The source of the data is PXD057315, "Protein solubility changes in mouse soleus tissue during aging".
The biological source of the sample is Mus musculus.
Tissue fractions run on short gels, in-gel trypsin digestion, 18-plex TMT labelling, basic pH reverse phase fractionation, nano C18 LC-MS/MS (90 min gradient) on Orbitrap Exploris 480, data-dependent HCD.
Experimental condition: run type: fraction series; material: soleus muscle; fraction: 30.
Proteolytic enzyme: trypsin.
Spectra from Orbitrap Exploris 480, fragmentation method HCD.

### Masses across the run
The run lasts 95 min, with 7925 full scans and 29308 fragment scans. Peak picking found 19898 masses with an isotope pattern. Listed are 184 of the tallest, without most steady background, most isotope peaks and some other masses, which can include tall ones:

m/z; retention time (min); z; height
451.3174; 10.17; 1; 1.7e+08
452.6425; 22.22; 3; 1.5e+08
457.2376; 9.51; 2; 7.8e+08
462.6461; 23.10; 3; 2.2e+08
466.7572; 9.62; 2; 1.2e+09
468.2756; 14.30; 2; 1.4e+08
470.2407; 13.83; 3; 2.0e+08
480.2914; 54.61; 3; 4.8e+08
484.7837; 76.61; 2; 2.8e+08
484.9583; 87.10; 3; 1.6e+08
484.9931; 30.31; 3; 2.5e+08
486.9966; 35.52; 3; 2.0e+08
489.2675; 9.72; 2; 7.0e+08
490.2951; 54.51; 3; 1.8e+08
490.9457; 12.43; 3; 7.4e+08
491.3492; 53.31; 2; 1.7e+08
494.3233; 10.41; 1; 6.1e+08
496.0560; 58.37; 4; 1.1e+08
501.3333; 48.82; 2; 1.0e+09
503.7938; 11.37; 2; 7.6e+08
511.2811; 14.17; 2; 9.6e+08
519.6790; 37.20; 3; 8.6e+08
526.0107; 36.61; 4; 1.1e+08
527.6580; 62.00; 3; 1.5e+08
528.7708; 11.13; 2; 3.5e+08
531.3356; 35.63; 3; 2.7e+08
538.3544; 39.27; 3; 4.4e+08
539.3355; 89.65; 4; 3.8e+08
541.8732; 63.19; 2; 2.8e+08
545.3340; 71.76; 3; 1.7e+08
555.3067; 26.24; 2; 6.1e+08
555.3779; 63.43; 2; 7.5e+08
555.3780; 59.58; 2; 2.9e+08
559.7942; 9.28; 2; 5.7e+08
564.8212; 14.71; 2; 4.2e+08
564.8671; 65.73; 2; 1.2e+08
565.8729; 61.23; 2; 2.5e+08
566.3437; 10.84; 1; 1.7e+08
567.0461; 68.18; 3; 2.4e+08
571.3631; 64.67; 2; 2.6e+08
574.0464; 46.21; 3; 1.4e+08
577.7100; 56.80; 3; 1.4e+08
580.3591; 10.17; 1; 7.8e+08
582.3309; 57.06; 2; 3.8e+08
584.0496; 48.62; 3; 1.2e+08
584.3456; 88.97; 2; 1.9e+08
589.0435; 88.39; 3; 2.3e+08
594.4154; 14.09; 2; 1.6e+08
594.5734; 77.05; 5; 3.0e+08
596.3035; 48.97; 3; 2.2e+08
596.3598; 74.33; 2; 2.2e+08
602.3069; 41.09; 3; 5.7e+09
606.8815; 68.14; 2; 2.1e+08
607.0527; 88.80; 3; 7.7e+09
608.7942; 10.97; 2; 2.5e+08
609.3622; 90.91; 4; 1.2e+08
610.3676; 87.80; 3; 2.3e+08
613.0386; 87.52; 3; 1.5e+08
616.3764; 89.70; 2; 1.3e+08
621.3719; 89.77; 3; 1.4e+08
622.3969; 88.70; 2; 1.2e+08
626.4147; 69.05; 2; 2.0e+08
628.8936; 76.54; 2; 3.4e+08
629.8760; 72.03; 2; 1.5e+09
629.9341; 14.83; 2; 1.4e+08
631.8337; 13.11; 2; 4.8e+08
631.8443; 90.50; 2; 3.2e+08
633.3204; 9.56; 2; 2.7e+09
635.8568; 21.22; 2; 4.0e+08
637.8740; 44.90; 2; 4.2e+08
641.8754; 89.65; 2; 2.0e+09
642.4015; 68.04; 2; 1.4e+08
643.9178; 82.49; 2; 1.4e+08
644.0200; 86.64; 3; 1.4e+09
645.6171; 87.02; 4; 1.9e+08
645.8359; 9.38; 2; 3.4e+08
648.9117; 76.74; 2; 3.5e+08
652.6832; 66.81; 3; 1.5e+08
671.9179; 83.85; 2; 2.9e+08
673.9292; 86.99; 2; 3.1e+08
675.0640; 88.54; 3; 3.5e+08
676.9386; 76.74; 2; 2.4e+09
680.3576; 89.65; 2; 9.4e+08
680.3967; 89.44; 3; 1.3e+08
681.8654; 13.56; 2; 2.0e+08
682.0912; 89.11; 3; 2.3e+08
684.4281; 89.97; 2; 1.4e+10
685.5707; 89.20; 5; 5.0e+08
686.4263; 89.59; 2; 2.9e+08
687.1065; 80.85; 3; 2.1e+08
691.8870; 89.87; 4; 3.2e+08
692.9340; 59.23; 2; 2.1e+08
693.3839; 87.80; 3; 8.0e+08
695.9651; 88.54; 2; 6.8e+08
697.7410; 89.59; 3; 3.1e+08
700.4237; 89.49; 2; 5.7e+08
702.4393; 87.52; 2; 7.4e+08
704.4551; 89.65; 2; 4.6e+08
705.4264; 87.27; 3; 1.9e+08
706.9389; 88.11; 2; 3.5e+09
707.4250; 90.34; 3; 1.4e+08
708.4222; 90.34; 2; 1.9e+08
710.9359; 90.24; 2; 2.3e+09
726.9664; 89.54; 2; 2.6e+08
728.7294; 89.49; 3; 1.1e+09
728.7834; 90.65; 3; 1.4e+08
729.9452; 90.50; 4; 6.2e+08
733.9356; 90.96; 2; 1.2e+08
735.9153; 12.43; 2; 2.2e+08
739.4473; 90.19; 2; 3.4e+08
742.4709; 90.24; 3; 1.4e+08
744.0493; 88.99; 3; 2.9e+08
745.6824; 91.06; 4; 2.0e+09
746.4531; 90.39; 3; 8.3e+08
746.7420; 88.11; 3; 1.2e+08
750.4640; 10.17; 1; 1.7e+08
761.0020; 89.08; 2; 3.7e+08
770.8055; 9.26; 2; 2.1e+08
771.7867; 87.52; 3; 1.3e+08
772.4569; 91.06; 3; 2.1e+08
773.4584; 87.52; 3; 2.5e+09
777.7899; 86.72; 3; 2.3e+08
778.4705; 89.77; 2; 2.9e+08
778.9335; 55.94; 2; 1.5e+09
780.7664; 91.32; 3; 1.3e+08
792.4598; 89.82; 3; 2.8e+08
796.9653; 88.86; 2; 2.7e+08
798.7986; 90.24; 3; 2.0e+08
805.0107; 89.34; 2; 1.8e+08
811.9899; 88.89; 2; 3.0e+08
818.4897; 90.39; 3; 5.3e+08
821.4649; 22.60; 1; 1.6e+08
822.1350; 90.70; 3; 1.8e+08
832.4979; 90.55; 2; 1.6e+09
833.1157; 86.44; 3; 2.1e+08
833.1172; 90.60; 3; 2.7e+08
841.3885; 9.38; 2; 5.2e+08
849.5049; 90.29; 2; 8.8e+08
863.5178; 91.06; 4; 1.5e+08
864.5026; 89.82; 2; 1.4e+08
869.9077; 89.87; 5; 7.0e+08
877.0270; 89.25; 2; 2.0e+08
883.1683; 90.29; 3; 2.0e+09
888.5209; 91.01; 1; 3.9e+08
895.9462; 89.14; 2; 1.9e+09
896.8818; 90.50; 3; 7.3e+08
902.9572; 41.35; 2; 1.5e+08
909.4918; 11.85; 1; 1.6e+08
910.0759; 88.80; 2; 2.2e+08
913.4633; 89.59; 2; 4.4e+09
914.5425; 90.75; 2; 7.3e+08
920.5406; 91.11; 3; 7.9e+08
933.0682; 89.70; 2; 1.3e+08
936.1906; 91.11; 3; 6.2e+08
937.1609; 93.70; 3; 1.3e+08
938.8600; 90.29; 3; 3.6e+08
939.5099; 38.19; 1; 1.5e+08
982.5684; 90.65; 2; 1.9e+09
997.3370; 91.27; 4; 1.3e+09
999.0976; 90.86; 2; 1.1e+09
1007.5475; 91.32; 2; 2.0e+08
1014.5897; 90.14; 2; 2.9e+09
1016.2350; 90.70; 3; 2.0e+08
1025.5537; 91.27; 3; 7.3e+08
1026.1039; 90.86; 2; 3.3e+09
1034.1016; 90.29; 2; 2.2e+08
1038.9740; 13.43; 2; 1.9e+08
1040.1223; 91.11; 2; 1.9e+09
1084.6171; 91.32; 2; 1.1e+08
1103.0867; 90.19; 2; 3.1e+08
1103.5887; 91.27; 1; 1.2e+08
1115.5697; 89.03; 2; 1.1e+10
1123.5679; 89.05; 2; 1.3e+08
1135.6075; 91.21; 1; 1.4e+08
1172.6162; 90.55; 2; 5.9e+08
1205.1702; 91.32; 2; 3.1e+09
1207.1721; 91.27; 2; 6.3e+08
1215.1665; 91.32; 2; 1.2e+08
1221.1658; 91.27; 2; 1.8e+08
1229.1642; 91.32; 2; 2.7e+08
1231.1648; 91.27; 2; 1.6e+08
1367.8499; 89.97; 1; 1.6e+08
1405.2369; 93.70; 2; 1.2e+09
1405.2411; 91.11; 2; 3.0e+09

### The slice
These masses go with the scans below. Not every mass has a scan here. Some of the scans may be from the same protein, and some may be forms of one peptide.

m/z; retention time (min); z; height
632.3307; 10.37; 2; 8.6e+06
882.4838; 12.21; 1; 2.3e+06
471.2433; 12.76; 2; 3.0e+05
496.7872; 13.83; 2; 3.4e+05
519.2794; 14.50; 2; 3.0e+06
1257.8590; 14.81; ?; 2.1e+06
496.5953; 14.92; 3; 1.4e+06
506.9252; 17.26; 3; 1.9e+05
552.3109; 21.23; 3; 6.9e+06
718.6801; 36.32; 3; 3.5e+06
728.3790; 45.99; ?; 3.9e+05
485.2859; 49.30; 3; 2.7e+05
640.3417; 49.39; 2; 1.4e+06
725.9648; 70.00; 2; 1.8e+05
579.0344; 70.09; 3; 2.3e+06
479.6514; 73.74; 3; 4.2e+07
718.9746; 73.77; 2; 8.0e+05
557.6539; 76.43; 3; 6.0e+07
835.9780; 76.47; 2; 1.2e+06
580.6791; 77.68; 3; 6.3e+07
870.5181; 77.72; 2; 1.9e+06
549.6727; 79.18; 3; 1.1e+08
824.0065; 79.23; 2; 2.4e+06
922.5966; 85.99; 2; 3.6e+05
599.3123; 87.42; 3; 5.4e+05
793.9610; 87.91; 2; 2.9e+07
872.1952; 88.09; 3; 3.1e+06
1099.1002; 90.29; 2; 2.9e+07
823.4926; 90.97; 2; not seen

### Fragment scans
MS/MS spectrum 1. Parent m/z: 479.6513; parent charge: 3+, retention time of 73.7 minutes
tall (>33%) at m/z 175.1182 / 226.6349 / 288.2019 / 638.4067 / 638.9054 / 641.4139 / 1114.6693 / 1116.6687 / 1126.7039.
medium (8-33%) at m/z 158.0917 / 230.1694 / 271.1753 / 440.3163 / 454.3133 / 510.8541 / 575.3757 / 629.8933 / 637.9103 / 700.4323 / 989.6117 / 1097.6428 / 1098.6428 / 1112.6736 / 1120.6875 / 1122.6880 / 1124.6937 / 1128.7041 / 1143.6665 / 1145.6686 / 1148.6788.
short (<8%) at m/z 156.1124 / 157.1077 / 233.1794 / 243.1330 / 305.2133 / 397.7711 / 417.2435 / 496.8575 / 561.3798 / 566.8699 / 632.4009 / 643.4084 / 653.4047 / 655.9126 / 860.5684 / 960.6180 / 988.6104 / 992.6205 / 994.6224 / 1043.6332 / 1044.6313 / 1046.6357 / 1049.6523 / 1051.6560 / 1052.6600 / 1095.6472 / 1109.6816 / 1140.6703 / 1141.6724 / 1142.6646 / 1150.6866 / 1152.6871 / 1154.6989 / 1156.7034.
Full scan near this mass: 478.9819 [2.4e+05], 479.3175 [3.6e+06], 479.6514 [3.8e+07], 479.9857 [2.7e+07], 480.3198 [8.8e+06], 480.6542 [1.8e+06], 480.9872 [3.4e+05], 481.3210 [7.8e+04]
Ions assigned: y1 at 175.1182 | y2 at 288.2019 | y3 at 417.2435 | y5 at 643.4084 | y6 at 700.4323 | b2 2+ at 397.7711 | b3 2+ at 454.3133 | b4 2+ at 510.8541 | b5 2+ at 575.3757 | y1-H2O at 157.1077 | y1-NH3 at 158.0917 | y2-NH3 at 271.1753 | cleaved tag at 305.2133
Top hit: [TMTpro]-K[TMTpro]GLLELR
Confidence: 99%
Protein: Obscurin (Obscn, A2AAJ9)

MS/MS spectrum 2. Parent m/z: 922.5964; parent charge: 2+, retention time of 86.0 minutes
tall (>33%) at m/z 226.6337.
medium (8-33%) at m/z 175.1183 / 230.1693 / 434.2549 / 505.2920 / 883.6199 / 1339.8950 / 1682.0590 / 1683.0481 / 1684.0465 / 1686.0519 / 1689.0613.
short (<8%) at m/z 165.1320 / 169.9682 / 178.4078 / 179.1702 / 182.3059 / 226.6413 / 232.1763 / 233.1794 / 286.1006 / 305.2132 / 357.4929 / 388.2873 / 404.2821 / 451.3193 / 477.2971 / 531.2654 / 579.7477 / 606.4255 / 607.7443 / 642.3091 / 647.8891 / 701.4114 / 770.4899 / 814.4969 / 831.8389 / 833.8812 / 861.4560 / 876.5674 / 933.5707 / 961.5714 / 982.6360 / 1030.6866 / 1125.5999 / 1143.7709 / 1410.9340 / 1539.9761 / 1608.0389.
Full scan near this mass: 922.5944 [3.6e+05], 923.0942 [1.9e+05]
Ions assigned: y1 at 451.3193 | y2 at 883.6199 | y3 at 1030.6866 | y4 at 1143.7709 | y6 at 1339.8950 | y7 at 1410.9340 | b1 at 434.2549 | b2 at 505.2920 | b4 at 701.4114 | b5 at 814.4969 | b6 at 961.5714 | a2 at 477.2971 | a6 at 933.5707 | cleaved tag at 305.2132
Top hit: [TMTpro]-EAPVLFK[TMTpro]K[TMTpro]
Confidence: 99%
Protein: Obscurin (Obscn, A2AAJ9)

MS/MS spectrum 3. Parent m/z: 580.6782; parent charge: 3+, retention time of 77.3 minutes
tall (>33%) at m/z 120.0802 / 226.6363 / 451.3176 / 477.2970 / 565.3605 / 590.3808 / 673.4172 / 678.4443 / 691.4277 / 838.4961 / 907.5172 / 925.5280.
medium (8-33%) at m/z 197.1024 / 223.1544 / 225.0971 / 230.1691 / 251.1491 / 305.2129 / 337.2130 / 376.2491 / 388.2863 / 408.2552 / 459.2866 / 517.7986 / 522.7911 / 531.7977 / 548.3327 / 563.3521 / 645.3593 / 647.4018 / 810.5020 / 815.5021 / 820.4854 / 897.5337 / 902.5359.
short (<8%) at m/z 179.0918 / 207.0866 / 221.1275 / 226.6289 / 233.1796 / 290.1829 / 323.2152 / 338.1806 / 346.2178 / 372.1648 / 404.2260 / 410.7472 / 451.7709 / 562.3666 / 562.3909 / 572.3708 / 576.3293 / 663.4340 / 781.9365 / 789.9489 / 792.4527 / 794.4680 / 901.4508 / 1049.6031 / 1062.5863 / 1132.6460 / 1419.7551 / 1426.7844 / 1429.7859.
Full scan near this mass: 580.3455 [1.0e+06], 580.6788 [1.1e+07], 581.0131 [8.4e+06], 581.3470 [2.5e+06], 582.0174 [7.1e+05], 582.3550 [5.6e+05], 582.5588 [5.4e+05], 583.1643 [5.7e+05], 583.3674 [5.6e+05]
Ions assigned: y1 at 451.3176 | y2 at 565.3605 | y3 at 678.4443 | y4 at 815.5021 | y4 2+ at 408.2552 | y5 at 902.5359 | y5 2+ at 451.7709 | y6 at 1049.6031 | b1 at 376.2491 | b2 at 477.2970 | b3 at 590.3808 | b4 at 691.4277 | b5 at 838.4961 | b6 at 925.5280 | b7 at 1062.5863 | b7 2+ at 531.7977 | b9 2+ at 645.3593 | y2-NH3 at 548.3327 | y7-H2O at 1132.6460 | b2-H2O at 459.2866 | b3-H2O at 572.3708 | b4-H2O at 673.4172 | b5-H2O at 820.4854 | b6-H2O at 907.5172 | b7-H2O 2+ at 522.7911 | a3 at 562.3909 | a4 at 663.4340 | a5 at 810.5020 | a6 at 897.5337 | int. SH-CO at 197.1024 | int. SH-H2O at 207.0866 | int. HL-CO at 223.1544 | int. SH at 225.0971 | int. HL at 251.1491 | int. SHL at 338.1806 | int. FSH at 372.1648 | immonium F at 120.0802 | cleaved tag at 305.2129
Top hit: [TMTpro]-ATLTFSHLNK[TMTpro]
Confidence: 99%
Protein: Myomesin-1 (Myom1, Q62234)

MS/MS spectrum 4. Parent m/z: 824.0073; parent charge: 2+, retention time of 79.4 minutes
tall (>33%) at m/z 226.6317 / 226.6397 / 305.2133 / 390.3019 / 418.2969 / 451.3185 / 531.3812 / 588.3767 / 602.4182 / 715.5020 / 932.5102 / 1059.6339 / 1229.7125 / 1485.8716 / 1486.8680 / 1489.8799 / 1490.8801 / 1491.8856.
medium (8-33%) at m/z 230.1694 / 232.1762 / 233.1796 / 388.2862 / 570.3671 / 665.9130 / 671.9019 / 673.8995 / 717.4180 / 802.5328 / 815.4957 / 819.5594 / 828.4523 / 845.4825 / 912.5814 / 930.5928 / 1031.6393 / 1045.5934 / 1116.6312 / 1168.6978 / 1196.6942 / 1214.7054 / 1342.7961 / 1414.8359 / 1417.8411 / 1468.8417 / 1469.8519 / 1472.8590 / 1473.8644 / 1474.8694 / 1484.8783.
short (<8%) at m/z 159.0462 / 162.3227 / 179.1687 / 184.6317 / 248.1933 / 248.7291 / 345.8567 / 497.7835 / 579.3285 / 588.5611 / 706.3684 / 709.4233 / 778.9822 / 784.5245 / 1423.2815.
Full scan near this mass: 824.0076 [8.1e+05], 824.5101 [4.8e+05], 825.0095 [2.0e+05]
Ions assigned: y1 at 451.3185 | y2 at 588.3767 | y3 at 717.4180 | y4 at 845.4825 | y5 at 932.5102 | y6 at 1045.5934 | y7 at 1116.6312 | y8 at 1229.7125 | b1 at 418.2969 | b2 at 531.3812 | b3 at 602.4182 | b4 at 715.5020 | b5 at 802.5328 | b6 at 930.5928 | b7 at 1059.6339 | b8 at 1196.6942 | y2-H2O at 570.3671 | y4-NH3 at 828.4523 | b5-H2O at 784.5245 | b6-H2O at 912.5814 | a1 at 390.3019 | a7 at 1031.6393 | a8 at 1168.6978 | precursor-NH3 2+ at 815.4957 | cleaved tag at 305.2133
Top hit: [TMTpro]-LLALSQEHK[TMTpro]
Confidence: 99%
Protein: Myomesin-1 (Myom1, Q62234)

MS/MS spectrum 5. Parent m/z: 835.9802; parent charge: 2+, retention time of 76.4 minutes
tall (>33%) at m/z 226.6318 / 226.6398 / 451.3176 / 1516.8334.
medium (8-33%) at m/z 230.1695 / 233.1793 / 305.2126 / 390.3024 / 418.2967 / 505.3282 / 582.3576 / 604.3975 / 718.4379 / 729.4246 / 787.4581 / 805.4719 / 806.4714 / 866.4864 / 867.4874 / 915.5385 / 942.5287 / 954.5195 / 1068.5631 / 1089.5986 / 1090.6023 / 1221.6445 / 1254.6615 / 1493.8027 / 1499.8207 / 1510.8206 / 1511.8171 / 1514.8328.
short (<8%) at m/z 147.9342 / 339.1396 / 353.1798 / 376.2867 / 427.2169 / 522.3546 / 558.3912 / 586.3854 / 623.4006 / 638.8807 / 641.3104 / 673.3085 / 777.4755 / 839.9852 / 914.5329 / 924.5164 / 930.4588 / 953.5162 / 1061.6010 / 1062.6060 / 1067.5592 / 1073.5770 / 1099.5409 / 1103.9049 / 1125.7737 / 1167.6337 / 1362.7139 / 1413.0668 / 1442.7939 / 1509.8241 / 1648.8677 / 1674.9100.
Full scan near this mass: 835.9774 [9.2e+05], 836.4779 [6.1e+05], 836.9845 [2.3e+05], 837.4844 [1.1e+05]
Ions assigned: y1 at 451.3176 | y2 at 582.3576 | y3 at 729.4246 | y4 at 866.4864 | y5 at 953.5162 | y6 at 1067.5592 | b1 at 418.2967 | b2 at 505.3282 | b3 at 604.3975 | b4 at 718.4379 | b5 at 805.4719 | b6 at 942.5287 | b7 at 1089.5986 | b3-H2O at 586.3854 | b5-H2O at 787.4581 | b6-H2O at 924.5164 | a1 at 390.3024 | a5 at 777.4755 | a6 at 914.5329 | a7 at 1061.6010 | int. NSH at 339.1396 | cleaved tag at 305.2126 | b7 isotope at 1090.6023
Top hit: [TMTpro]-LSVNSHFMK[TMTpro]
Confidence: 99%
Protein: Acyl carrier protein, mitochondrial (Ndufab1, Q9CR21)

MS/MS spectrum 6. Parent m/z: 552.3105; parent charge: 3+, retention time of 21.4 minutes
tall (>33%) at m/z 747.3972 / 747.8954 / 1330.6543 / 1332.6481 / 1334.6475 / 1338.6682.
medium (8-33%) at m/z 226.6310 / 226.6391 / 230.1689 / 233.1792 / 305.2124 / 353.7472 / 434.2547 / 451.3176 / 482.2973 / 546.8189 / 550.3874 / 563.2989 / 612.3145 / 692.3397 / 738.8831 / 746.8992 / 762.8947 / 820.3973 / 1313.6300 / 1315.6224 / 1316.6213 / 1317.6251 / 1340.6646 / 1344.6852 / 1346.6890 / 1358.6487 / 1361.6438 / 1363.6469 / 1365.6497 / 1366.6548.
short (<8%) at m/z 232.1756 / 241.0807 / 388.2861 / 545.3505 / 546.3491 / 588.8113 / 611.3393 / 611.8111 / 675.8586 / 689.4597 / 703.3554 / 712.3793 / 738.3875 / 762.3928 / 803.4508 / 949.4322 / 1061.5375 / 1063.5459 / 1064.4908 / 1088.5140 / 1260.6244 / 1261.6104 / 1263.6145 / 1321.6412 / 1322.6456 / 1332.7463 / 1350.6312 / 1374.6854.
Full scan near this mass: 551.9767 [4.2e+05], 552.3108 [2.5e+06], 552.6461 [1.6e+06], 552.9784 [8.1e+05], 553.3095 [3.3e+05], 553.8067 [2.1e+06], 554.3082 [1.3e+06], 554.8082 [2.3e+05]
Ions assigned: y1 at 451.3176 | y2 at 550.3874 | y3 2+ at 353.7472 | y5 2+ at 482.2973 | y6 2+ at 546.8189 | y7 2+ at 611.3393 | b1 at 434.2547 | b2 at 563.2989 | b3 at 692.3397 | b4 at 820.3973 | b5 at 949.4322 | y3-NH3 at 689.4597 | b6-NH3 at 1088.5140 | cleaved tag at 305.2124
Top hit: [TMTpro]-EEEQERVK[TMTpro]
Confidence: 90%
Protein: Obscurin (Obscn, A2AAJ9)

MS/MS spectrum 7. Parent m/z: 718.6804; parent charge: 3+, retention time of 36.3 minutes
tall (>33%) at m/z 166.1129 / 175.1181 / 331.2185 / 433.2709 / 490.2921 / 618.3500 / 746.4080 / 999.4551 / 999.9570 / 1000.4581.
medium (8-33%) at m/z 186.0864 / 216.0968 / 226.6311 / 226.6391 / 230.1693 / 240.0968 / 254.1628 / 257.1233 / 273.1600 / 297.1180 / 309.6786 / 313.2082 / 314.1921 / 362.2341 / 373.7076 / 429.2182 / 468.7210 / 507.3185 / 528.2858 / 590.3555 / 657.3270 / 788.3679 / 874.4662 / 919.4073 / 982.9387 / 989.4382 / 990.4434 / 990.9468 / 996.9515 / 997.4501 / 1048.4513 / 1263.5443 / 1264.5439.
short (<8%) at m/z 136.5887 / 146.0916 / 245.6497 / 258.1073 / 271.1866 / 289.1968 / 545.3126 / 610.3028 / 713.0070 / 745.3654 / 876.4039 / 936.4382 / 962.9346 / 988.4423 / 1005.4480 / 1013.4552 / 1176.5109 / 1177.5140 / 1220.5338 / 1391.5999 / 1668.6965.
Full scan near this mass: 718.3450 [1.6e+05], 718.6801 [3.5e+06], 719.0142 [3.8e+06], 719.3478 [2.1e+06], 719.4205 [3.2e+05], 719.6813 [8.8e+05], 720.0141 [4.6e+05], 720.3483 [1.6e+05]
Ions assigned: y1 at 175.1181 | y2 at 331.2185 | y2 2+ at 166.1129 | y4 at 545.3126 | y4 2+ at 273.1600 | y7 at 936.4382 | y7 2+ at 468.7210 | b1 at 362.2341 | b2 at 433.2709 | b3 at 490.2921 | b4 at 618.3500 | b5 at 746.4080 | b6 at 874.4662 | y2-H2O at 313.2082 | y2-NH3 at 314.1921 | y3-NH3 at 429.2182 | y4-NH3 at 528.2858 | y5-NH3 at 657.3270 | y6-NH3 at 788.3679 | y7-NH3 at 919.4073 | y8-NH3 at 1048.4513 | y9-NH3 at 1176.5109 | y10-NH3 at 1263.5443 | y11-NH3 at 1391.5999 | a4 at 590.3555 | precursor-NH3 3+ at 713.0070 | int. GQ at 186.0864 | int. QS at 216.0968 | int. QE-H2O at 240.0968 | int. QQ at 257.1233 | int. QE at 258.1073 | y9-NH3 isotope at 1177.5140 | y10-NH3 isotope at 1264.5439
Top hit: [TMTpro]-GAGQQQSQEMMEVDRR
Confidence: 99%
Protein: Protein phosphatase 1 regulatory subunit 7 (Ppp1r7, Q3UM45)

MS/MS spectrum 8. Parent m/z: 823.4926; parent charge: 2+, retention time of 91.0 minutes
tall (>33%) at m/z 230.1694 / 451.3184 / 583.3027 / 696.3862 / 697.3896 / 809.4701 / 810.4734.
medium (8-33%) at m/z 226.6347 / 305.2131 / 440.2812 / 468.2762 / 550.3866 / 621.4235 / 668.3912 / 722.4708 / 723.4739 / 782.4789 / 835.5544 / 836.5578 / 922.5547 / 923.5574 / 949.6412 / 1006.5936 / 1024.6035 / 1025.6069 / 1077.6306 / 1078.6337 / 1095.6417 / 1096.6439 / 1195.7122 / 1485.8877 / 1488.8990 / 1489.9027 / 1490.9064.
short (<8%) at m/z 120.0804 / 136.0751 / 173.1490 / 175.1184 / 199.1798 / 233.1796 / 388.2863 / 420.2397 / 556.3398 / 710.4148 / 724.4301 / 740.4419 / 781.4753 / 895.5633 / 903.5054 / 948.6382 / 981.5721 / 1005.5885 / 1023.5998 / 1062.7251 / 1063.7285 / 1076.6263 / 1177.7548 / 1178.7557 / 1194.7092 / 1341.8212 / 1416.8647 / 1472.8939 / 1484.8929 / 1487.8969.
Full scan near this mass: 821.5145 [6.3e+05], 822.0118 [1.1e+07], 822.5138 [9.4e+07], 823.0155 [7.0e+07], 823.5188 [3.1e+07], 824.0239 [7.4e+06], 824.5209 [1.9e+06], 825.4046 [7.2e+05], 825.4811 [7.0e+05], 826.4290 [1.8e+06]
Ions assigned: y1 at 451.3184 | y3 at 724.4301 | b1 at 420.2397 | b2 at 583.3027 | b3 at 696.3862 | b4 at 809.4701 | b5 at 922.5547 | a3 at 668.3912 | a4 at 781.4753 | immonium Y at 136.0751 | cleaved tag at 305.2131
Top hit: [TMTpro]-DYIIISWK[TMTpro]
Confidence: 98%
Protein: Myomesin-1 (Myom1, Q62234)
Probably mixed in: [TMTpro]-YDILLTAVK[TMTpro], charge 2, m/z 822.51; its peaks: y2 at 550.3866 | y3 at 621.4235 | y4 at 722.4708 | y5 at 835.5544 | y6 at 948.6382 | b6 at 1023.5998

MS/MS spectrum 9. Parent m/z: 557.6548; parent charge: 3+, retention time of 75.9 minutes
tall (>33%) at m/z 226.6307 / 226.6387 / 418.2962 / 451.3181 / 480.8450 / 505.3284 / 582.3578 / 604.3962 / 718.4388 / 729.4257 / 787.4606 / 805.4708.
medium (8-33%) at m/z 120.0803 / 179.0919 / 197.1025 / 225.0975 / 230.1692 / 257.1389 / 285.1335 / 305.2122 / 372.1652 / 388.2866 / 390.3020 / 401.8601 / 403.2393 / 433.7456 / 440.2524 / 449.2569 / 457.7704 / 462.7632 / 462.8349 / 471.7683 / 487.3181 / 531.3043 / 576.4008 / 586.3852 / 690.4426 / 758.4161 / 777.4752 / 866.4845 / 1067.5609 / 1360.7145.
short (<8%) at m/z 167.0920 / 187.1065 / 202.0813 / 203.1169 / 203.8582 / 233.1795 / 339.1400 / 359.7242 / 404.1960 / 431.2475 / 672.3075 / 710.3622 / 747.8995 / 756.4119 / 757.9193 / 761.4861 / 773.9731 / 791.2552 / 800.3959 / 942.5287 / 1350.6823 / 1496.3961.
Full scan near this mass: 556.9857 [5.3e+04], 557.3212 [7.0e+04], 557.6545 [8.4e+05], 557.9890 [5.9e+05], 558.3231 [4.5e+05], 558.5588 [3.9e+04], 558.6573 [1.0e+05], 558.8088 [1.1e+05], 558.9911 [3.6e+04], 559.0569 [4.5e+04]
The same neutral mass as scan 5, at another charge. Shared peaks include scan 5's b4, b5, b6, y1, y2, y3, y4 and y6.
Ions assigned: y1 at 451.3181 | y2 at 582.3578 | y3 at 729.4257 | y4 at 866.4845 | y4 2+ at 433.7456 | y6 at 1067.5609 | b1 at 418.2962 | b2 at 505.3284 | b3 at 604.3962 | b4 at 718.4388 | b5 at 805.4708 | b6 at 942.5287 | b6 2+ at 471.7683 | b2-H2O at 487.3181 | b3-H2O at 586.3852 | b5-H2O at 787.4606 | b6-H2O 2+ at 462.7632 | a1 at 390.3020 | a3 at 576.4008 | a4 at 690.4426 | a5 at 777.4752 | int. SV at 187.1065 | int. SH-CO at 197.1025 | int. NS at 202.0813 | int. SH at 225.0975 | int. HF-CO at 257.1389 | int. HF at 285.1335 | int. NSH at 339.1400 | int. SHF at 372.1652 | immonium F at 120.0803 | cleaved tag at 305.2122
Top hit: [TMTpro]-LSVNSHFMK[TMTpro]
Confidence: 99%
Protein: Acyl carrier protein, mitochondrial (Ndufab1, Q9CR21)

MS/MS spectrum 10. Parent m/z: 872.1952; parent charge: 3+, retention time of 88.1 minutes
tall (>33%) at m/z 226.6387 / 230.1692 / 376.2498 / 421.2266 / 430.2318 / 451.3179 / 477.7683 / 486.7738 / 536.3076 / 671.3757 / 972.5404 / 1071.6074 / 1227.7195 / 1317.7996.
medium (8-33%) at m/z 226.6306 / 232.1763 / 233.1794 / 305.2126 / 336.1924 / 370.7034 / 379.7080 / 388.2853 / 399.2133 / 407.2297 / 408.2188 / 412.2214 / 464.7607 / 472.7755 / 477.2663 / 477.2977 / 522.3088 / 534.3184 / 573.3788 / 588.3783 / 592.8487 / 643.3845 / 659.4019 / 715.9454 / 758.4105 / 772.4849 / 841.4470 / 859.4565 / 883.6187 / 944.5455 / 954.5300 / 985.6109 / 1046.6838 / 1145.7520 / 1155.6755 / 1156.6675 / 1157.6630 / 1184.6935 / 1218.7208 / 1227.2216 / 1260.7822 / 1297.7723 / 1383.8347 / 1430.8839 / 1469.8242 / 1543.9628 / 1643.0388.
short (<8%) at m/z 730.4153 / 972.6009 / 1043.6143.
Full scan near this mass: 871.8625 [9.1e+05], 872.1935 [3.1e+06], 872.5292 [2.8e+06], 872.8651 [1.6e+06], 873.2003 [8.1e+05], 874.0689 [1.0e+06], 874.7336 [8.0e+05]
Ions assigned: y1 at 451.3179 | y2 at 883.6187 | y3 at 1046.6838 | y4 at 1145.7520 | y4 2+ at 573.3788 | y5 at 1260.7822 | y6 at 1317.7996 | y6 2+ at 659.4019 | y7 at 1430.8839 | y7 2+ at 715.9454 | y8 at 1543.9628 | y8 2+ at 772.4849 | y9 at 1643.0388 | y12 2+ at 972.6009 | b1 at 376.2498 | b2 at 477.2977 | b3 at 534.3184 | b4 at 671.3757 | b4 2+ at 336.1924 | b5 at 758.4105 | b5 2+ at 379.7080 | b6 at 859.4565 | b6 2+ at 430.2318 | b7 at 972.5404 | b7 2+ at 486.7738 | b8 at 1071.6074 | b8 2+ at 536.3076 | b9 at 1184.6935 | b9 2+ at 592.8487 | b10 at 1297.7723 | b12 at 1469.8242 | b5-H2O 2+ at 370.7034 | b6-H2O at 841.4470 | b6-H2O 2+ at 421.2266 | b7-H2O at 954.5300 | b7-H2O 2+ at 477.7683 | a4 at 643.3845 | a5 at 730.4153 | a7 at 944.5455 | a8 at 1043.6143 | cleaved tag at 305.2126
Top hit: [TMTpro]-ATGHSTLVLIGDVYK[TMTpro]K[TMTpro]
Confidence: 99%
Protein: Myomesin-1 (Myom1, Q62234)

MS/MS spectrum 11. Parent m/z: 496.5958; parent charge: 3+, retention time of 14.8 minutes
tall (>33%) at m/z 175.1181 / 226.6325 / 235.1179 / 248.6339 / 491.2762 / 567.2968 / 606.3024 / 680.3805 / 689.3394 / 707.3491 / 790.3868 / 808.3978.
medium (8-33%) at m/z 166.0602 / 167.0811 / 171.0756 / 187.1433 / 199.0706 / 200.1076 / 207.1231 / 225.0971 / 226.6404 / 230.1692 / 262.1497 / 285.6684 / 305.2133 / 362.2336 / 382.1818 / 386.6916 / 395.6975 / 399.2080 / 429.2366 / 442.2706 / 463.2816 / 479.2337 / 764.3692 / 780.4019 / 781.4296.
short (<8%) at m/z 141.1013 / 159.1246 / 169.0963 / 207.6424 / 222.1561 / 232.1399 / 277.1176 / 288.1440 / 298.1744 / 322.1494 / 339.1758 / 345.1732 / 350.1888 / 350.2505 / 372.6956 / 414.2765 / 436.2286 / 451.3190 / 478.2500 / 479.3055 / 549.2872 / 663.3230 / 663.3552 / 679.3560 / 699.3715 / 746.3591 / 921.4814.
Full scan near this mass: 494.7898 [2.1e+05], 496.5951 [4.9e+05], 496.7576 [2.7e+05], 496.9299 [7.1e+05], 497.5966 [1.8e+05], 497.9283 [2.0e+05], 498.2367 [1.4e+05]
Ions assigned: y1 at 175.1181 | y2 at 262.1497 | y3 at 399.2080 | y3 2+ at 200.1076 | y4 2+ at 248.6339 | y5 at 567.2968 | y6 at 680.3805 | y7 at 781.4296 | b1 at 362.2336 | b2 at 491.2762 | b3 at 606.3024 | b4 at 707.3491 | b5 at 808.3978 | b6 at 921.4814 | y3-NH3 at 382.1818 | y4-H2O at 478.2500 | y4-NH3 at 479.2337 | y5-H2O at 549.2872 | y6-NH3 at 663.3552 | b4-H2O at 689.3394 | b5-H2O at 790.3868 | a2 at 463.2816 | a4 at 679.3560 | a5 at 780.4019 | int. AP-CO at 141.1013 | int. AP at 169.0963 | int. PH-CO at 207.1231 | int. HS at 225.0971 | int. PH at 235.1179 | int. PHS at 322.1494 | cleaved tag at 305.2133
Top hit: [TMTpro]-GEDTTLAPHSR
Confidence: 99%
Protein: Perilipin-5 (Plin5, Q8BVZ1)

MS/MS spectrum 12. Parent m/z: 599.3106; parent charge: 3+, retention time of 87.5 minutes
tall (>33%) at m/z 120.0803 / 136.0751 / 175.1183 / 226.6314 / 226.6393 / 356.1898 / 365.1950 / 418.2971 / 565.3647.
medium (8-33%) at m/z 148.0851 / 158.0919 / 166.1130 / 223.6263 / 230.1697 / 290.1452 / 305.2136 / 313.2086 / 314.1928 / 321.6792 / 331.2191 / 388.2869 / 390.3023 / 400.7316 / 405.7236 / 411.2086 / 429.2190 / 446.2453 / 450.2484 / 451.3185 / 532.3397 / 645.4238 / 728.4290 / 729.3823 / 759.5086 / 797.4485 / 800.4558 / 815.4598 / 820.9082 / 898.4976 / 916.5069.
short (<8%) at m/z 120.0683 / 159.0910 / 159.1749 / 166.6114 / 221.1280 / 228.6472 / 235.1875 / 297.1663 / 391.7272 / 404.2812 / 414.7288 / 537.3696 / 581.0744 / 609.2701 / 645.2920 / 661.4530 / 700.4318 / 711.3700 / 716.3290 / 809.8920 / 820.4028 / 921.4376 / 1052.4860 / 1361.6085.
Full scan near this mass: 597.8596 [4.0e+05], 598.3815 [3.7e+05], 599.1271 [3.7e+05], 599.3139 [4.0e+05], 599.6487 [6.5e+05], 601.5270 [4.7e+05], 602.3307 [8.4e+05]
Ions assigned: y1 at 175.1183 | y2 at 331.2191 | y2 2+ at 166.1130 | y3 at 446.2453 | y3 2+ at 223.6263 | b1 at 418.2971 | b2 at 565.3647 | b3 at 728.4290 | b4 at 815.4598 | b5 at 916.5069 | y1-NH3 at 158.0919 | y2-H2O at 313.2086 | y2-NH3 at 314.1928 | y3-NH3 at 429.2190 | y5-NH3 at 645.2920 | y6-NH3 at 716.3290 | y11-NH3 at 1361.6085 | b4-H2O at 797.4485 | b5-H2O at 898.4976 | a1 at 390.3023 | a2 at 537.3696 | a3 at 700.4318 | immonium F at 120.0803 | immonium Y at 136.0751 | cleaved tag at 305.2136
Top hit: [TMTpro]-LFYSTFATDDRR
Confidence: 95%
Protein: Enoyl-CoA hydratase, mitochondrial (Echs1, Q8BH95)

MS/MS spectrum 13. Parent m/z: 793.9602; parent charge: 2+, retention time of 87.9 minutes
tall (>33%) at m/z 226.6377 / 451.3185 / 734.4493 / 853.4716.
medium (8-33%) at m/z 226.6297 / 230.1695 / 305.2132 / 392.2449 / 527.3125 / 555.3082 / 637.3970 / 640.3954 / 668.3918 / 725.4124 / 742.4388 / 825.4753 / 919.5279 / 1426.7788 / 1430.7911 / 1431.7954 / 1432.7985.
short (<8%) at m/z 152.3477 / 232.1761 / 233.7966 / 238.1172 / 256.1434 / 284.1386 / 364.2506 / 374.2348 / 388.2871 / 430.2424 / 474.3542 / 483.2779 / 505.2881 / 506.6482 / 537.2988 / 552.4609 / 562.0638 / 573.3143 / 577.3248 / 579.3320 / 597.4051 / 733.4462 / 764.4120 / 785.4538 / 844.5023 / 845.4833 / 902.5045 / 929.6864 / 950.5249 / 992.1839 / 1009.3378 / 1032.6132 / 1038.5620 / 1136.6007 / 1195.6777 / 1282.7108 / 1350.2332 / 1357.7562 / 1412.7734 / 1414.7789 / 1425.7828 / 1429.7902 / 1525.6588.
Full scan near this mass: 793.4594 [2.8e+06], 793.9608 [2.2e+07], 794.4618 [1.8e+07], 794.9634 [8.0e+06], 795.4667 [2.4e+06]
Ions assigned: y1 at 451.3185 | y2 at 637.3970 | y3 at 734.4493 | y5 at 919.5279 | y6 at 1032.6132 | y7 at 1195.6777 | b1 at 392.2449 | b2 at 555.3082 | b3 at 668.3918 | b4 at 725.4124 | b5 at 853.4716 | b6 at 950.5249 | b7 at 1136.6007 | y4-H2O at 844.5023 | y4-NH3 at 845.4833 | y5-NH3 at 902.5045 | b2-H2O at 537.2988 | a1 at 364.2506 | a2 at 527.3125 | a3 at 640.3954 | a5 at 825.4753 | precursor-NH3 2+ at 785.4538 | int. PW-CO at 256.1434 | int. PW at 284.1386 | cleaved tag at 305.2132
Top hit: [TMTpro]-SYLGQPWK[TMTpro]
Confidence: 99%
Protein: Serine/threonine-protein kinase SBK2 (Sbk2, P0C5K1)

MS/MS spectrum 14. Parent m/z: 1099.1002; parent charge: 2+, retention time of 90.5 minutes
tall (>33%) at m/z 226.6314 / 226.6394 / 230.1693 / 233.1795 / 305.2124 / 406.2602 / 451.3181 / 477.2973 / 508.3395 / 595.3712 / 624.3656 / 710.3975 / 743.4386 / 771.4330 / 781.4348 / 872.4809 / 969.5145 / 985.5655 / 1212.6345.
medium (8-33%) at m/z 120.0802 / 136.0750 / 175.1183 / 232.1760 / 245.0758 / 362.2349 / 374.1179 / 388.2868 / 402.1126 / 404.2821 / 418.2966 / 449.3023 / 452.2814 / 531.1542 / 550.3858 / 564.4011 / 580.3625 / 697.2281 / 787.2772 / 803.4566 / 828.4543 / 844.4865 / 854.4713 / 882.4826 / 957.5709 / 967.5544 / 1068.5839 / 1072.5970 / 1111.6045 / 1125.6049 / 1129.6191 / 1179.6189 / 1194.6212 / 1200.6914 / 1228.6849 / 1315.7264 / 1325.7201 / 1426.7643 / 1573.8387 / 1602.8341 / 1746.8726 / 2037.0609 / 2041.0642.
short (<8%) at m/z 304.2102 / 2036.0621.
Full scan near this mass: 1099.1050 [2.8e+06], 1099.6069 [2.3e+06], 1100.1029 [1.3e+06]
Ions assigned: y1 at 451.3181 | y2 at 508.3395 | y3 at 595.3712 | y4 at 710.3975 | y5 at 781.4348 | y6 at 882.4826 | y7 at 969.5145 | y8 at 1068.5839 | y9 at 1125.6049 | y10 at 1212.6345 | y11 at 1325.7201 | y12 at 1426.7643 | y13 at 1573.8387 | b1 at 406.2602 | b2 at 477.2973 | b3 at 624.3656 | b4 at 771.4330 | b5 at 872.4809 | b6 at 985.5655 | b7 at 1072.5970 | b8 at 1129.6191 | b9 at 1228.6849 | b10 at 1315.7264 | b13 at 1602.8341 | b15 at 1746.8726 | y10-H2O at 1194.6212 | b5-H2O at 854.4713 | b6-H2O at 967.5544 | b8-H2O at 1111.6045 | a2 at 449.3023 | a4 at 743.4386 | a5 at 844.4865 | a6 at 957.5709 | a9 at 1200.6914 | immonium F at 120.0802 | cleaved tag at 305.2124
Top hit: [TMTpro]-TAFFTISGVSTADSGK[TMTpro]
Confidence: 99%
Protein: Myomesin-1 (Myom1, Q62234)

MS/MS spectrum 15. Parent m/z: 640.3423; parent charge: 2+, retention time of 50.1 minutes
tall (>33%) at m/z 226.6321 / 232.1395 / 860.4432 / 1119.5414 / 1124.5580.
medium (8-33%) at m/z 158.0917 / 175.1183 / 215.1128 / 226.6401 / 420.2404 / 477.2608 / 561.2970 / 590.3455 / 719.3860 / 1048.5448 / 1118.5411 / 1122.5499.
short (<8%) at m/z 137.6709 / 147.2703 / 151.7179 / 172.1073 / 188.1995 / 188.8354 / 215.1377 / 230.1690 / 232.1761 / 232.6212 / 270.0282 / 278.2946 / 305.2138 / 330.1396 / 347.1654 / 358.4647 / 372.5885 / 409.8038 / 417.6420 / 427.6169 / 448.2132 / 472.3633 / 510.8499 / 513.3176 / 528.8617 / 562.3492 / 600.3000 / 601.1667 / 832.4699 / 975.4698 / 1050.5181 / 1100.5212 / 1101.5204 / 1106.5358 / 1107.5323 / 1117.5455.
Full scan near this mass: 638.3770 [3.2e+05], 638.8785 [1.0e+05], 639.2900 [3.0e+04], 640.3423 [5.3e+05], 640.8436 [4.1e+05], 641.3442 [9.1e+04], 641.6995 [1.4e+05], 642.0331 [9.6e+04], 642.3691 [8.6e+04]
Ions assigned: y1 at 175.1183 | y2 at 232.1395 | y3 at 347.1654 | y4 at 448.2132 | y5 at 561.2970 | y8 at 860.4432 | b1 at 420.2404 | b2 at 477.2608 | b3 at 590.3455 | b4 at 719.3860 | b5 at 832.4699 | b7 at 1048.5448 | y1-NH3 at 158.0917 | y2-NH3 at 215.1128 | y3-NH3 at 330.1396 | a3 at 562.3492 | int. LT at 215.1377 | cleaved tag at 305.2138
Top hit: [TMTpro]-DGIELTDGR
Confidence: 99%
Protein: Obscurin (Obscn, A2AAJ9)

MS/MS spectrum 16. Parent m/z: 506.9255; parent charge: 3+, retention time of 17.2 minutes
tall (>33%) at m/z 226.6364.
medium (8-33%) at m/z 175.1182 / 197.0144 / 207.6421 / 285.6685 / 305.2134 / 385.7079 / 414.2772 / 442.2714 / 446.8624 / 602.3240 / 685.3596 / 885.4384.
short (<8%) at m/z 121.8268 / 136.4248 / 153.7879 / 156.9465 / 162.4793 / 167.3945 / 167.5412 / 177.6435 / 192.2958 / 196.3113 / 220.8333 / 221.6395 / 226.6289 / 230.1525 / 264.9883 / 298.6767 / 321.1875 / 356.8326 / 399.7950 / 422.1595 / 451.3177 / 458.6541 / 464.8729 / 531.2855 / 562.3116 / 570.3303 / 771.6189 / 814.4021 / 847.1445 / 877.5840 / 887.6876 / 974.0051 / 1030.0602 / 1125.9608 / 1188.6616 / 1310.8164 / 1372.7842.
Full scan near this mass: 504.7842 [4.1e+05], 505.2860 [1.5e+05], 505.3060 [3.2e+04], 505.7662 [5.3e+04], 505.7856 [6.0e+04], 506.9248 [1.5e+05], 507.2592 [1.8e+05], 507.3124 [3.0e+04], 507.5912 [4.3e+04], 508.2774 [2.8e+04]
Ions assigned: y1 at 175.1182 | y4 at 531.2855 | y5 at 602.3240 | b1 at 442.2714 | b1 2+ at 221.6395 | b2 at 570.3303 | b2 2+ at 285.6685 | b3 2+ at 321.1875 | b4 2+ at 385.7079 | y6-CH4SO at 685.3596 | y7-CH4SO at 814.4021 | y8-CH4SO at 885.4384 | a1 at 414.2772 | cleaved tag at 305.2134
Top hit: [TMTpro]-HQAEM[Oxidation]ALNER
Confidence: 99%
Protein: SH2/SH3 adapter protein Nck1 (Nck1, Q99M51)

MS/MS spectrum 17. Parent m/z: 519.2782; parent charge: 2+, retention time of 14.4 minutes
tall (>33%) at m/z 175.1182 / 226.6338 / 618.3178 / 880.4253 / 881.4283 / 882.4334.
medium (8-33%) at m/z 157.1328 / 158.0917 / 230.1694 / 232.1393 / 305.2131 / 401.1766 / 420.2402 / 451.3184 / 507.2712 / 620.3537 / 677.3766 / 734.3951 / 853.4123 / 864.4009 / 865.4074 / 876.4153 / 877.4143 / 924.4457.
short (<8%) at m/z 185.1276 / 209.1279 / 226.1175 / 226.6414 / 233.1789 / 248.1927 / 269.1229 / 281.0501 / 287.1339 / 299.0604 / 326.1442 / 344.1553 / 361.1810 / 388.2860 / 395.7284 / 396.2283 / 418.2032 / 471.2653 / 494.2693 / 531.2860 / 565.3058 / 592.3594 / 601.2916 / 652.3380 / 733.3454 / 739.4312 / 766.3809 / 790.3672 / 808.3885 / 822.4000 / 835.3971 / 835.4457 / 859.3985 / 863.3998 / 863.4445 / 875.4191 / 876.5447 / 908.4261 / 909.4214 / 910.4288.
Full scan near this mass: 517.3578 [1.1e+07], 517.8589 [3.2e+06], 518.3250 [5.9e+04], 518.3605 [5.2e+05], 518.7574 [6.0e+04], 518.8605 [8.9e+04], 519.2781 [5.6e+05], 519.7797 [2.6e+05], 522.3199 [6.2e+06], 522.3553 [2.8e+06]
Ions assigned: y1 at 175.1182 | y3 at 361.1810 | y4 at 418.2032 | y5 at 531.2860 | y6 at 618.3178 | b1 at 420.2402 | b2 at 507.2712 | b3 at 620.3537 | b4 at 677.3766 | b5 at 734.3951 | b6 at 863.4445 | y1-NH3 at 158.0917 | y2-NH3 at 287.1339 | y3-NH3 at 344.1553 | y4-NH3 at 401.1766 | y6-NH3 at 601.2916 | a3 at 592.3594 | a6 at 835.4457 | cleaved tag at 305.2131
Top hit: [TMTpro]-DSLGGER
Confidence: 99%
Protein: EH domain-binding protein 1-like protein 1 (Ehbp1l1, Q99MS7)

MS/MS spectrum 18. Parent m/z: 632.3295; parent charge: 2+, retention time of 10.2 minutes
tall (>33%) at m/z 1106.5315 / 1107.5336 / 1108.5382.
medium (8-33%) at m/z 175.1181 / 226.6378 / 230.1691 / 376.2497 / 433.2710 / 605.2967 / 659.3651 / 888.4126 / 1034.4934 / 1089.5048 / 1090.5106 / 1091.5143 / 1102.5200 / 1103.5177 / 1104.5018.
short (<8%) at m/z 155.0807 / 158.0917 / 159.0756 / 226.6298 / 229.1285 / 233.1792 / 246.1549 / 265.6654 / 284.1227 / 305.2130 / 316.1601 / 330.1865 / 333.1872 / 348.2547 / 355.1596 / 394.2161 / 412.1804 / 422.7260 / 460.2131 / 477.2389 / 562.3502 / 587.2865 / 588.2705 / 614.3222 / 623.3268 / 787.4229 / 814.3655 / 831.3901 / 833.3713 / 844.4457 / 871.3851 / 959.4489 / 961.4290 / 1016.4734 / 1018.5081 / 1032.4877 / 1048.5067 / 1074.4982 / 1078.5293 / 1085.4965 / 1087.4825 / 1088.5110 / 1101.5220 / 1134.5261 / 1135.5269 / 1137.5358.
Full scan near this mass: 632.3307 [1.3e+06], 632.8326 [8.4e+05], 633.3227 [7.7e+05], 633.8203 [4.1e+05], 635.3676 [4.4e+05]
Ions assigned: y1 at 175.1181 | y2 at 246.1549 | y3 at 333.1872 | y5 at 477.2389 | y6 at 605.2967 | y8 at 831.3901 | y9 at 888.4126 | b1 at 376.2497 | b2 at 433.2710 | b4 at 659.3651 | b5 at 787.4229 | b6 at 844.4457 | b8 at 1018.5081 | y1-NH3 at 158.0917 | y2-NH3 at 229.1285 | y3-NH3 at 316.1601 | y5-NH3 at 460.2131 | y6-H2O at 587.2865 | y6-NH3 at 588.2705 | y8-NH3 at 814.3655 | y9-NH3 at 871.3851 | a1 at 348.2547 | precursor-H2O 2+ at 623.3268 | int. GPE at 284.1227 | int. PEQ at 355.1596 | int. GPEQ at 412.1804 | cleaved tag at 305.2130
Top hit: [TMTpro]-AGPEQGSSAR
Confidence: 99%
Protein: EH domain-binding protein 1-like protein 1 (Ehbp1l1, Q99MS7)

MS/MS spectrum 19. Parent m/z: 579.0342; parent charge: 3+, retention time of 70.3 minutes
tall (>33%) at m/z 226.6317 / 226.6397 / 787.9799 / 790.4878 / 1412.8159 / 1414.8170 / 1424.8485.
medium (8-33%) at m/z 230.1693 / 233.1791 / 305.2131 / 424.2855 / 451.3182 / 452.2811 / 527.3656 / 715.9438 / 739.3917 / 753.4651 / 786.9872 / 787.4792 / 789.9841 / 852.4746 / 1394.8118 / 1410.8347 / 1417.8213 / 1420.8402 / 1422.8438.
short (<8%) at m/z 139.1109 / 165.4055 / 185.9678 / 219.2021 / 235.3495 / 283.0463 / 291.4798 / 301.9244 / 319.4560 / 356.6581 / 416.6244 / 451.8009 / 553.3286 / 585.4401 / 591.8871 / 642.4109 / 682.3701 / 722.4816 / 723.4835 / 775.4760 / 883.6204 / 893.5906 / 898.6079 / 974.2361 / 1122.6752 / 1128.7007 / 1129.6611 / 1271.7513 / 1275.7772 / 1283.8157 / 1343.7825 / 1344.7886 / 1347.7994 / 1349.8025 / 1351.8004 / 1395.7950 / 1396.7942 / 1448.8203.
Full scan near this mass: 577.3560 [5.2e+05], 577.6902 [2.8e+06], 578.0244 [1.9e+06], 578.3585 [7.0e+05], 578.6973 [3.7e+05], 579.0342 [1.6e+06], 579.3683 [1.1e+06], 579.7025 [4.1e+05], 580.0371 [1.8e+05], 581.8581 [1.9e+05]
Ions assigned: y1 at 451.3182 | y2 at 883.6204 | y4 2+ at 527.3656 | y5 2+ at 591.8871 | y6 at 1283.8157 | y6 2+ at 642.4109 | b1 at 452.2811 | b2 at 553.3286 | b3 at 682.3701 | b4 at 739.3917 | b5 at 852.4746 | a1 at 424.2855 | cleaved tag at 305.2131
Top hit: [TMTpro]-FTEGLK[TMTpro]K[TMTpro]
Confidence: 90%
Protein: Obscurin (Obscn, A2AAJ9)

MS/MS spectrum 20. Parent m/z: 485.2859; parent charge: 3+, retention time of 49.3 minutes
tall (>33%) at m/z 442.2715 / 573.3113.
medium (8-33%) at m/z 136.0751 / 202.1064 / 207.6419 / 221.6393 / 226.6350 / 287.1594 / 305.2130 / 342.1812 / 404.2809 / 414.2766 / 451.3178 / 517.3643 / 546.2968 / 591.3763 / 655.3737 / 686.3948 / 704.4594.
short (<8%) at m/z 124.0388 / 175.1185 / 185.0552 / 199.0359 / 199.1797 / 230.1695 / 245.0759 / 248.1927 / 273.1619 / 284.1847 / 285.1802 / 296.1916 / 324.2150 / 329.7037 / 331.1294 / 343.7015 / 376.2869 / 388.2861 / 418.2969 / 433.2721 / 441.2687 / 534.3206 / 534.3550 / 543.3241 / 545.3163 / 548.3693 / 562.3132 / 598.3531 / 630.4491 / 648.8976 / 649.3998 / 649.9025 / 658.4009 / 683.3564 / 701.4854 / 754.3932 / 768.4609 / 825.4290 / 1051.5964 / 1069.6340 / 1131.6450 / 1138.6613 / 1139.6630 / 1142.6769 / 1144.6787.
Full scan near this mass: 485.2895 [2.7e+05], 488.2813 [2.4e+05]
Ions assigned: y1 at 451.3178 | y2 at 598.3531 | y3 at 655.3737 | y4 at 768.4609 | b1 at 442.2715 | b1 2+ at 221.6393 | b2 at 573.3113 | b2 2+ at 287.1594 | b3 at 686.3948 | b3 2+ at 343.7015 | y2-CH4SO at 534.3550 | y3-CH4SO at 591.3763 | y4-CH4SO at 704.4594 | a1 at 414.2766 | a2 at 545.3163 | a3 at 658.4009 | cleaved tag at 305.2130
Top hit: [TMTpro]-HMLIGM[Oxidation]K[TMTpro]
Confidence: 99%
Protein: Perilipin-4 (Plin4, A0A571BEC9)

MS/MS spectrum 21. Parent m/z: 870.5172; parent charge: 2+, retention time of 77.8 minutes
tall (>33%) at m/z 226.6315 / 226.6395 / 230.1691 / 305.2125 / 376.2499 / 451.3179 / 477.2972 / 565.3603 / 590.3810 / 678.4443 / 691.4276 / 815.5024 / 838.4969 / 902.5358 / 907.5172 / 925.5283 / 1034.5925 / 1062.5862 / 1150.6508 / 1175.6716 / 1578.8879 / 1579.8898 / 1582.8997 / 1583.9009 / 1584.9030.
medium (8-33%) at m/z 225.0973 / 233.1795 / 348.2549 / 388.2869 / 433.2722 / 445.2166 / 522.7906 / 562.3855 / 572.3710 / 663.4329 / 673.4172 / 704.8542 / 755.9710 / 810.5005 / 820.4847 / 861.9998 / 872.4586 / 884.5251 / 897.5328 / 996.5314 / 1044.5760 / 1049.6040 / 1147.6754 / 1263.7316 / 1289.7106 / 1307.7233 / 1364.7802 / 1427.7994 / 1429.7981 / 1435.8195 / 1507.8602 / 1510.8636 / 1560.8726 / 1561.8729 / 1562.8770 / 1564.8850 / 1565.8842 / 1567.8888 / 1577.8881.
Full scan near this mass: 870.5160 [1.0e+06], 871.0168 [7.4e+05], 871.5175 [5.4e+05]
The same neutral mass as scan 3, in a different charge state and at about the same time. Recurring here: scan 3's b6, b7, y1, y2, y3, y4, y5 and y6.
Ions assigned: y1 at 451.3179 | y2 at 565.3603 | y3 at 678.4443 | y4 at 815.5024 | y5 at 902.5358 | y6 at 1049.6040 | y7 at 1150.6508 | y8 at 1263.7316 | y9 at 1364.7802 | b1 at 376.2499 | b2 at 477.2972 | b3 at 590.3810 | b4 at 691.4276 | b5 at 838.4969 | b6 at 925.5283 | b7 at 1062.5862 | b8 at 1175.6716 | b9 at 1289.7106 | y5-H2O at 884.5251 | b3-H2O at 572.3710 | b4-H2O at 673.4172 | b5-H2O at 820.4847 | b6-H2O at 907.5172 | b7-H2O at 1044.5760 | b7-H2O 2+ at 522.7906 | a1 at 348.2549 | a3 at 562.3855 | a4 at 663.4329 | a5 at 810.5005 | a6 at 897.5328 | a7 at 1034.5925 | a8 at 1147.6754 | precursor-NH3 2+ at 861.9998 | int. SH at 225.0973 | cleaved tag at 305.2125
Top hit: [TMTpro]-ATLTFSHLNK[TMTpro]
Confidence: 99%
Protein: Myomesin-1 (Myom1, Q62234)

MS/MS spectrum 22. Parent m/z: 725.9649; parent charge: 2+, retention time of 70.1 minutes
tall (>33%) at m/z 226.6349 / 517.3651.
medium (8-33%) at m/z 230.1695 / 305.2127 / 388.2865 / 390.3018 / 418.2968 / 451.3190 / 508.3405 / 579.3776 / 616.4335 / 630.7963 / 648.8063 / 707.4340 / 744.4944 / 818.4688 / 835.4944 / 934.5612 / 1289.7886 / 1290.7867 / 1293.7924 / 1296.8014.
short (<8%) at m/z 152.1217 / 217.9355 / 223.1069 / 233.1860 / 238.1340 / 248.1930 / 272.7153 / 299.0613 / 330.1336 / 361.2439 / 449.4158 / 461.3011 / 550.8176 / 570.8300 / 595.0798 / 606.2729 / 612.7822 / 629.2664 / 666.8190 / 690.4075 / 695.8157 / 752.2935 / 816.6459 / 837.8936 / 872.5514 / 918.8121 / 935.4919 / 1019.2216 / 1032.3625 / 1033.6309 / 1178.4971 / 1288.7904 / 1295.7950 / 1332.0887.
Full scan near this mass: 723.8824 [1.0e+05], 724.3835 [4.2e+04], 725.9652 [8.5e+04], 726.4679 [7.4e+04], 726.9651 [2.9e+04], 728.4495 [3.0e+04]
Ions assigned: y1 at 451.3190 | y2 at 508.3405 | y3 at 579.3776 | y4 at 707.4340 | y5 at 835.4944 | y6 at 934.5612 | y7 at 1033.6309 | b1 at 418.2968 | b2 at 517.3651 | b3 at 616.4335 | b4 at 744.4944 | b5 at 872.5514 | y4-NH3 at 690.4075 | y5-NH3 at 818.4688 | a1 at 390.3018 | cleaved tag at 305.2127
Top hit: [TMTpro]-LVVQQAGK[TMTpro]
Confidence: 99%
Protein: Obscurin (Obscn, A2AAJ9)

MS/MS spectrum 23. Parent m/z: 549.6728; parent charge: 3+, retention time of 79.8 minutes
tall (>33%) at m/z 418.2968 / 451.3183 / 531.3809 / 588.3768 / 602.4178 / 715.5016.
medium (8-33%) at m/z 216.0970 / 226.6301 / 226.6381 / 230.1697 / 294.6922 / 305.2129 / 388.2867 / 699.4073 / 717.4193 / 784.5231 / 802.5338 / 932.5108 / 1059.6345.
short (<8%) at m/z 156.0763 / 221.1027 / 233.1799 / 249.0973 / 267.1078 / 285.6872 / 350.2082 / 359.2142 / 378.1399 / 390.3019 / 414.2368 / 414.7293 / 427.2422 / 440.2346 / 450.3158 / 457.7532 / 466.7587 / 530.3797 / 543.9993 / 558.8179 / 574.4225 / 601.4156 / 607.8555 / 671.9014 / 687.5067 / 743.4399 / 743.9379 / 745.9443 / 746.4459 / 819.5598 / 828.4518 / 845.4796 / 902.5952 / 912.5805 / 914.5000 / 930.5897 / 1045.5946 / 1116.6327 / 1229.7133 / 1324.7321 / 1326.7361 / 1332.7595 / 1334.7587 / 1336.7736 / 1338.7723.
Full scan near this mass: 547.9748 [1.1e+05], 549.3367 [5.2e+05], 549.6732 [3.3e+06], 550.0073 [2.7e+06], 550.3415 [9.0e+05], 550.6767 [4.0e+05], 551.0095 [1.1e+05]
Same neutral mass as scan 4, in a different charge state and at about the same time. The peaks in common include that scan's y1, y2, y3, y4, y5, y6, y7 and y8.
Ions assigned: y1 at 451.3183 | y2 at 588.3768 | y2 2+ at 294.6922 | y3 at 717.4193 | y3 2+ at 359.2142 | y4 at 845.4796 | y5 at 932.5108 | y5 2+ at 466.7587 | y6 at 1045.5946 | y7 at 1116.6327 | y7 2+ at 558.8179 | y8 at 1229.7133 | b1 at 418.2968 | b2 at 531.3809 | b3 at 602.4178 | b4 at 715.5016 | b5 at 802.5338 | b6 at 930.5897 | b7 at 1059.6345 | y3-H2O at 699.4073 | y3-H2O 2+ at 350.2082 | y4-NH3 at 828.4518 | y4-H2O 2+ at 414.2368 | y4-NH3 2+ at 414.7293 | y5-H2O at 914.5000 | y5-H2O 2+ at 457.7532 | b5-H2O at 784.5231 | b6-H2O at 912.5805 | a1 at 390.3019 | a3 at 574.4225 | a4 at 687.5067 | a6 at 902.5952 | precursor-NH3 3+ at 543.9993 | int. SQ at 216.0970 | int. EH-H2O at 249.0973 | int. EH at 267.1078 | cleaved tag at 305.2129
Top hit: [TMTpro]-LLALSQEHK[TMTpro]
Confidence: 99%
Protein: Myomesin-1 (Myom1, Q62234)

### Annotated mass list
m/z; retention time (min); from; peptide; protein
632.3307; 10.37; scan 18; [TMTpro]-AGPEQGSSAR; Ehbp1l1
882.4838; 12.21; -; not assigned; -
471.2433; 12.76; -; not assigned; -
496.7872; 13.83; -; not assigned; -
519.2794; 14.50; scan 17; [TMTpro]-DSLGGER; Ehbp1l1
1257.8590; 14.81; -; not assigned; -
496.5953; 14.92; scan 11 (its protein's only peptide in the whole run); [TMTpro]-GEDTTLAPHSR; Plin5 (rests on one peptide)
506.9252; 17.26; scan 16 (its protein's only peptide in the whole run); [TMTpro]-HQAEM[Oxidation]ALNER; Nck1 (rests on one peptide)
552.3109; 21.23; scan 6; [TMTpro]-EEEQERVK[TMTpro]; Obscn
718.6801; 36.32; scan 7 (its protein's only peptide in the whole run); [TMTpro]-GAGQQQSQEMMEVDRR; Ppp1r7 (rests on one peptide)
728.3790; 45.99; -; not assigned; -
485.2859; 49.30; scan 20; [TMTpro]-HMLIGM[Oxidation]K[TMTpro]; Plin4
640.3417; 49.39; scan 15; [TMTpro]-DGIELTDGR; Obscn
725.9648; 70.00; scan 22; [TMTpro]-LVVQQAGK[TMTpro]; Obscn
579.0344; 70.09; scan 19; [TMTpro]-FTEGLK[TMTpro]K[TMTpro]; Obscn
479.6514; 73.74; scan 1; [TMTpro]-K[TMTpro]GLLELR; Obscn
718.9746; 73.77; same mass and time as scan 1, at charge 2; [TMTpro]-K[TMTpro]GLLELR; Obscn
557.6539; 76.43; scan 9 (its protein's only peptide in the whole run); [TMTpro]-LSVNSHFMK[TMTpro]; Ndufab1 (rests on one peptide)
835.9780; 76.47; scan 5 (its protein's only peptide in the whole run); [TMTpro]-LSVNSHFMK[TMTpro]; Ndufab1 (rests on one peptide)
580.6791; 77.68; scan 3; [TMTpro]-ATLTFSHLNK[TMTpro]; Myom1
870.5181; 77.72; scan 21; [TMTpro]-ATLTFSHLNK[TMTpro]; Myom1
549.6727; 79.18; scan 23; [TMTpro]-LLALSQEHK[TMTpro]; Myom1
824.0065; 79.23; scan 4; [TMTpro]-LLALSQEHK[TMTpro]; Myom1
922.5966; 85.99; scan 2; [TMTpro]-EAPVLFK[TMTpro]K[TMTpro]; Obscn
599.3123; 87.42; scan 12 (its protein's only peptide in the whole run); [TMTpro]-LFYSTFATDDRR; Echs1 (rests on one peptide)
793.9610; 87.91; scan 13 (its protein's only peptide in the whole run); [TMTpro]-SYLGQPWK[TMTpro]; Sbk2 (rests on one peptide)
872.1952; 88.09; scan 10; [TMTpro]-ATGHSTLVLIGDVYK[TMTpro]K[TMTpro]; Myom1
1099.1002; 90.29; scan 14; [TMTpro]-TAFFTISGVSTADSGK[TMTpro]; Myom1
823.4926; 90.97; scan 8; [TMTpro]-DYIIISWK[TMTpro]; Myom1

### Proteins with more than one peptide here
- Scans 1, 2, 6, 15, 19 and 22: 6 peptides of Obscurin (Obscn, A2AAJ9). These scans cover residues 920-927, 2418-2425, 3382-3388, 4397-4403, 5883-5891 and 6421-6428 of its 8886 residues.
- Scans 3, 4, 8, 10, 14, 21 and 23: 5 peptides of Myomesin-1 (Myom1, Q62234). These scans cover residues 445-454, 504-511, 1214-1222, 1307-1322 and 1610-1625 of its 1667 residues.
- Scans 17 and 18: 2 peptides of EH domain-binding protein 1-like protein 1 (Ehbp1l1, Q99MS7). These scans cover residues 369-375 and 511-520 of its 1716 residues.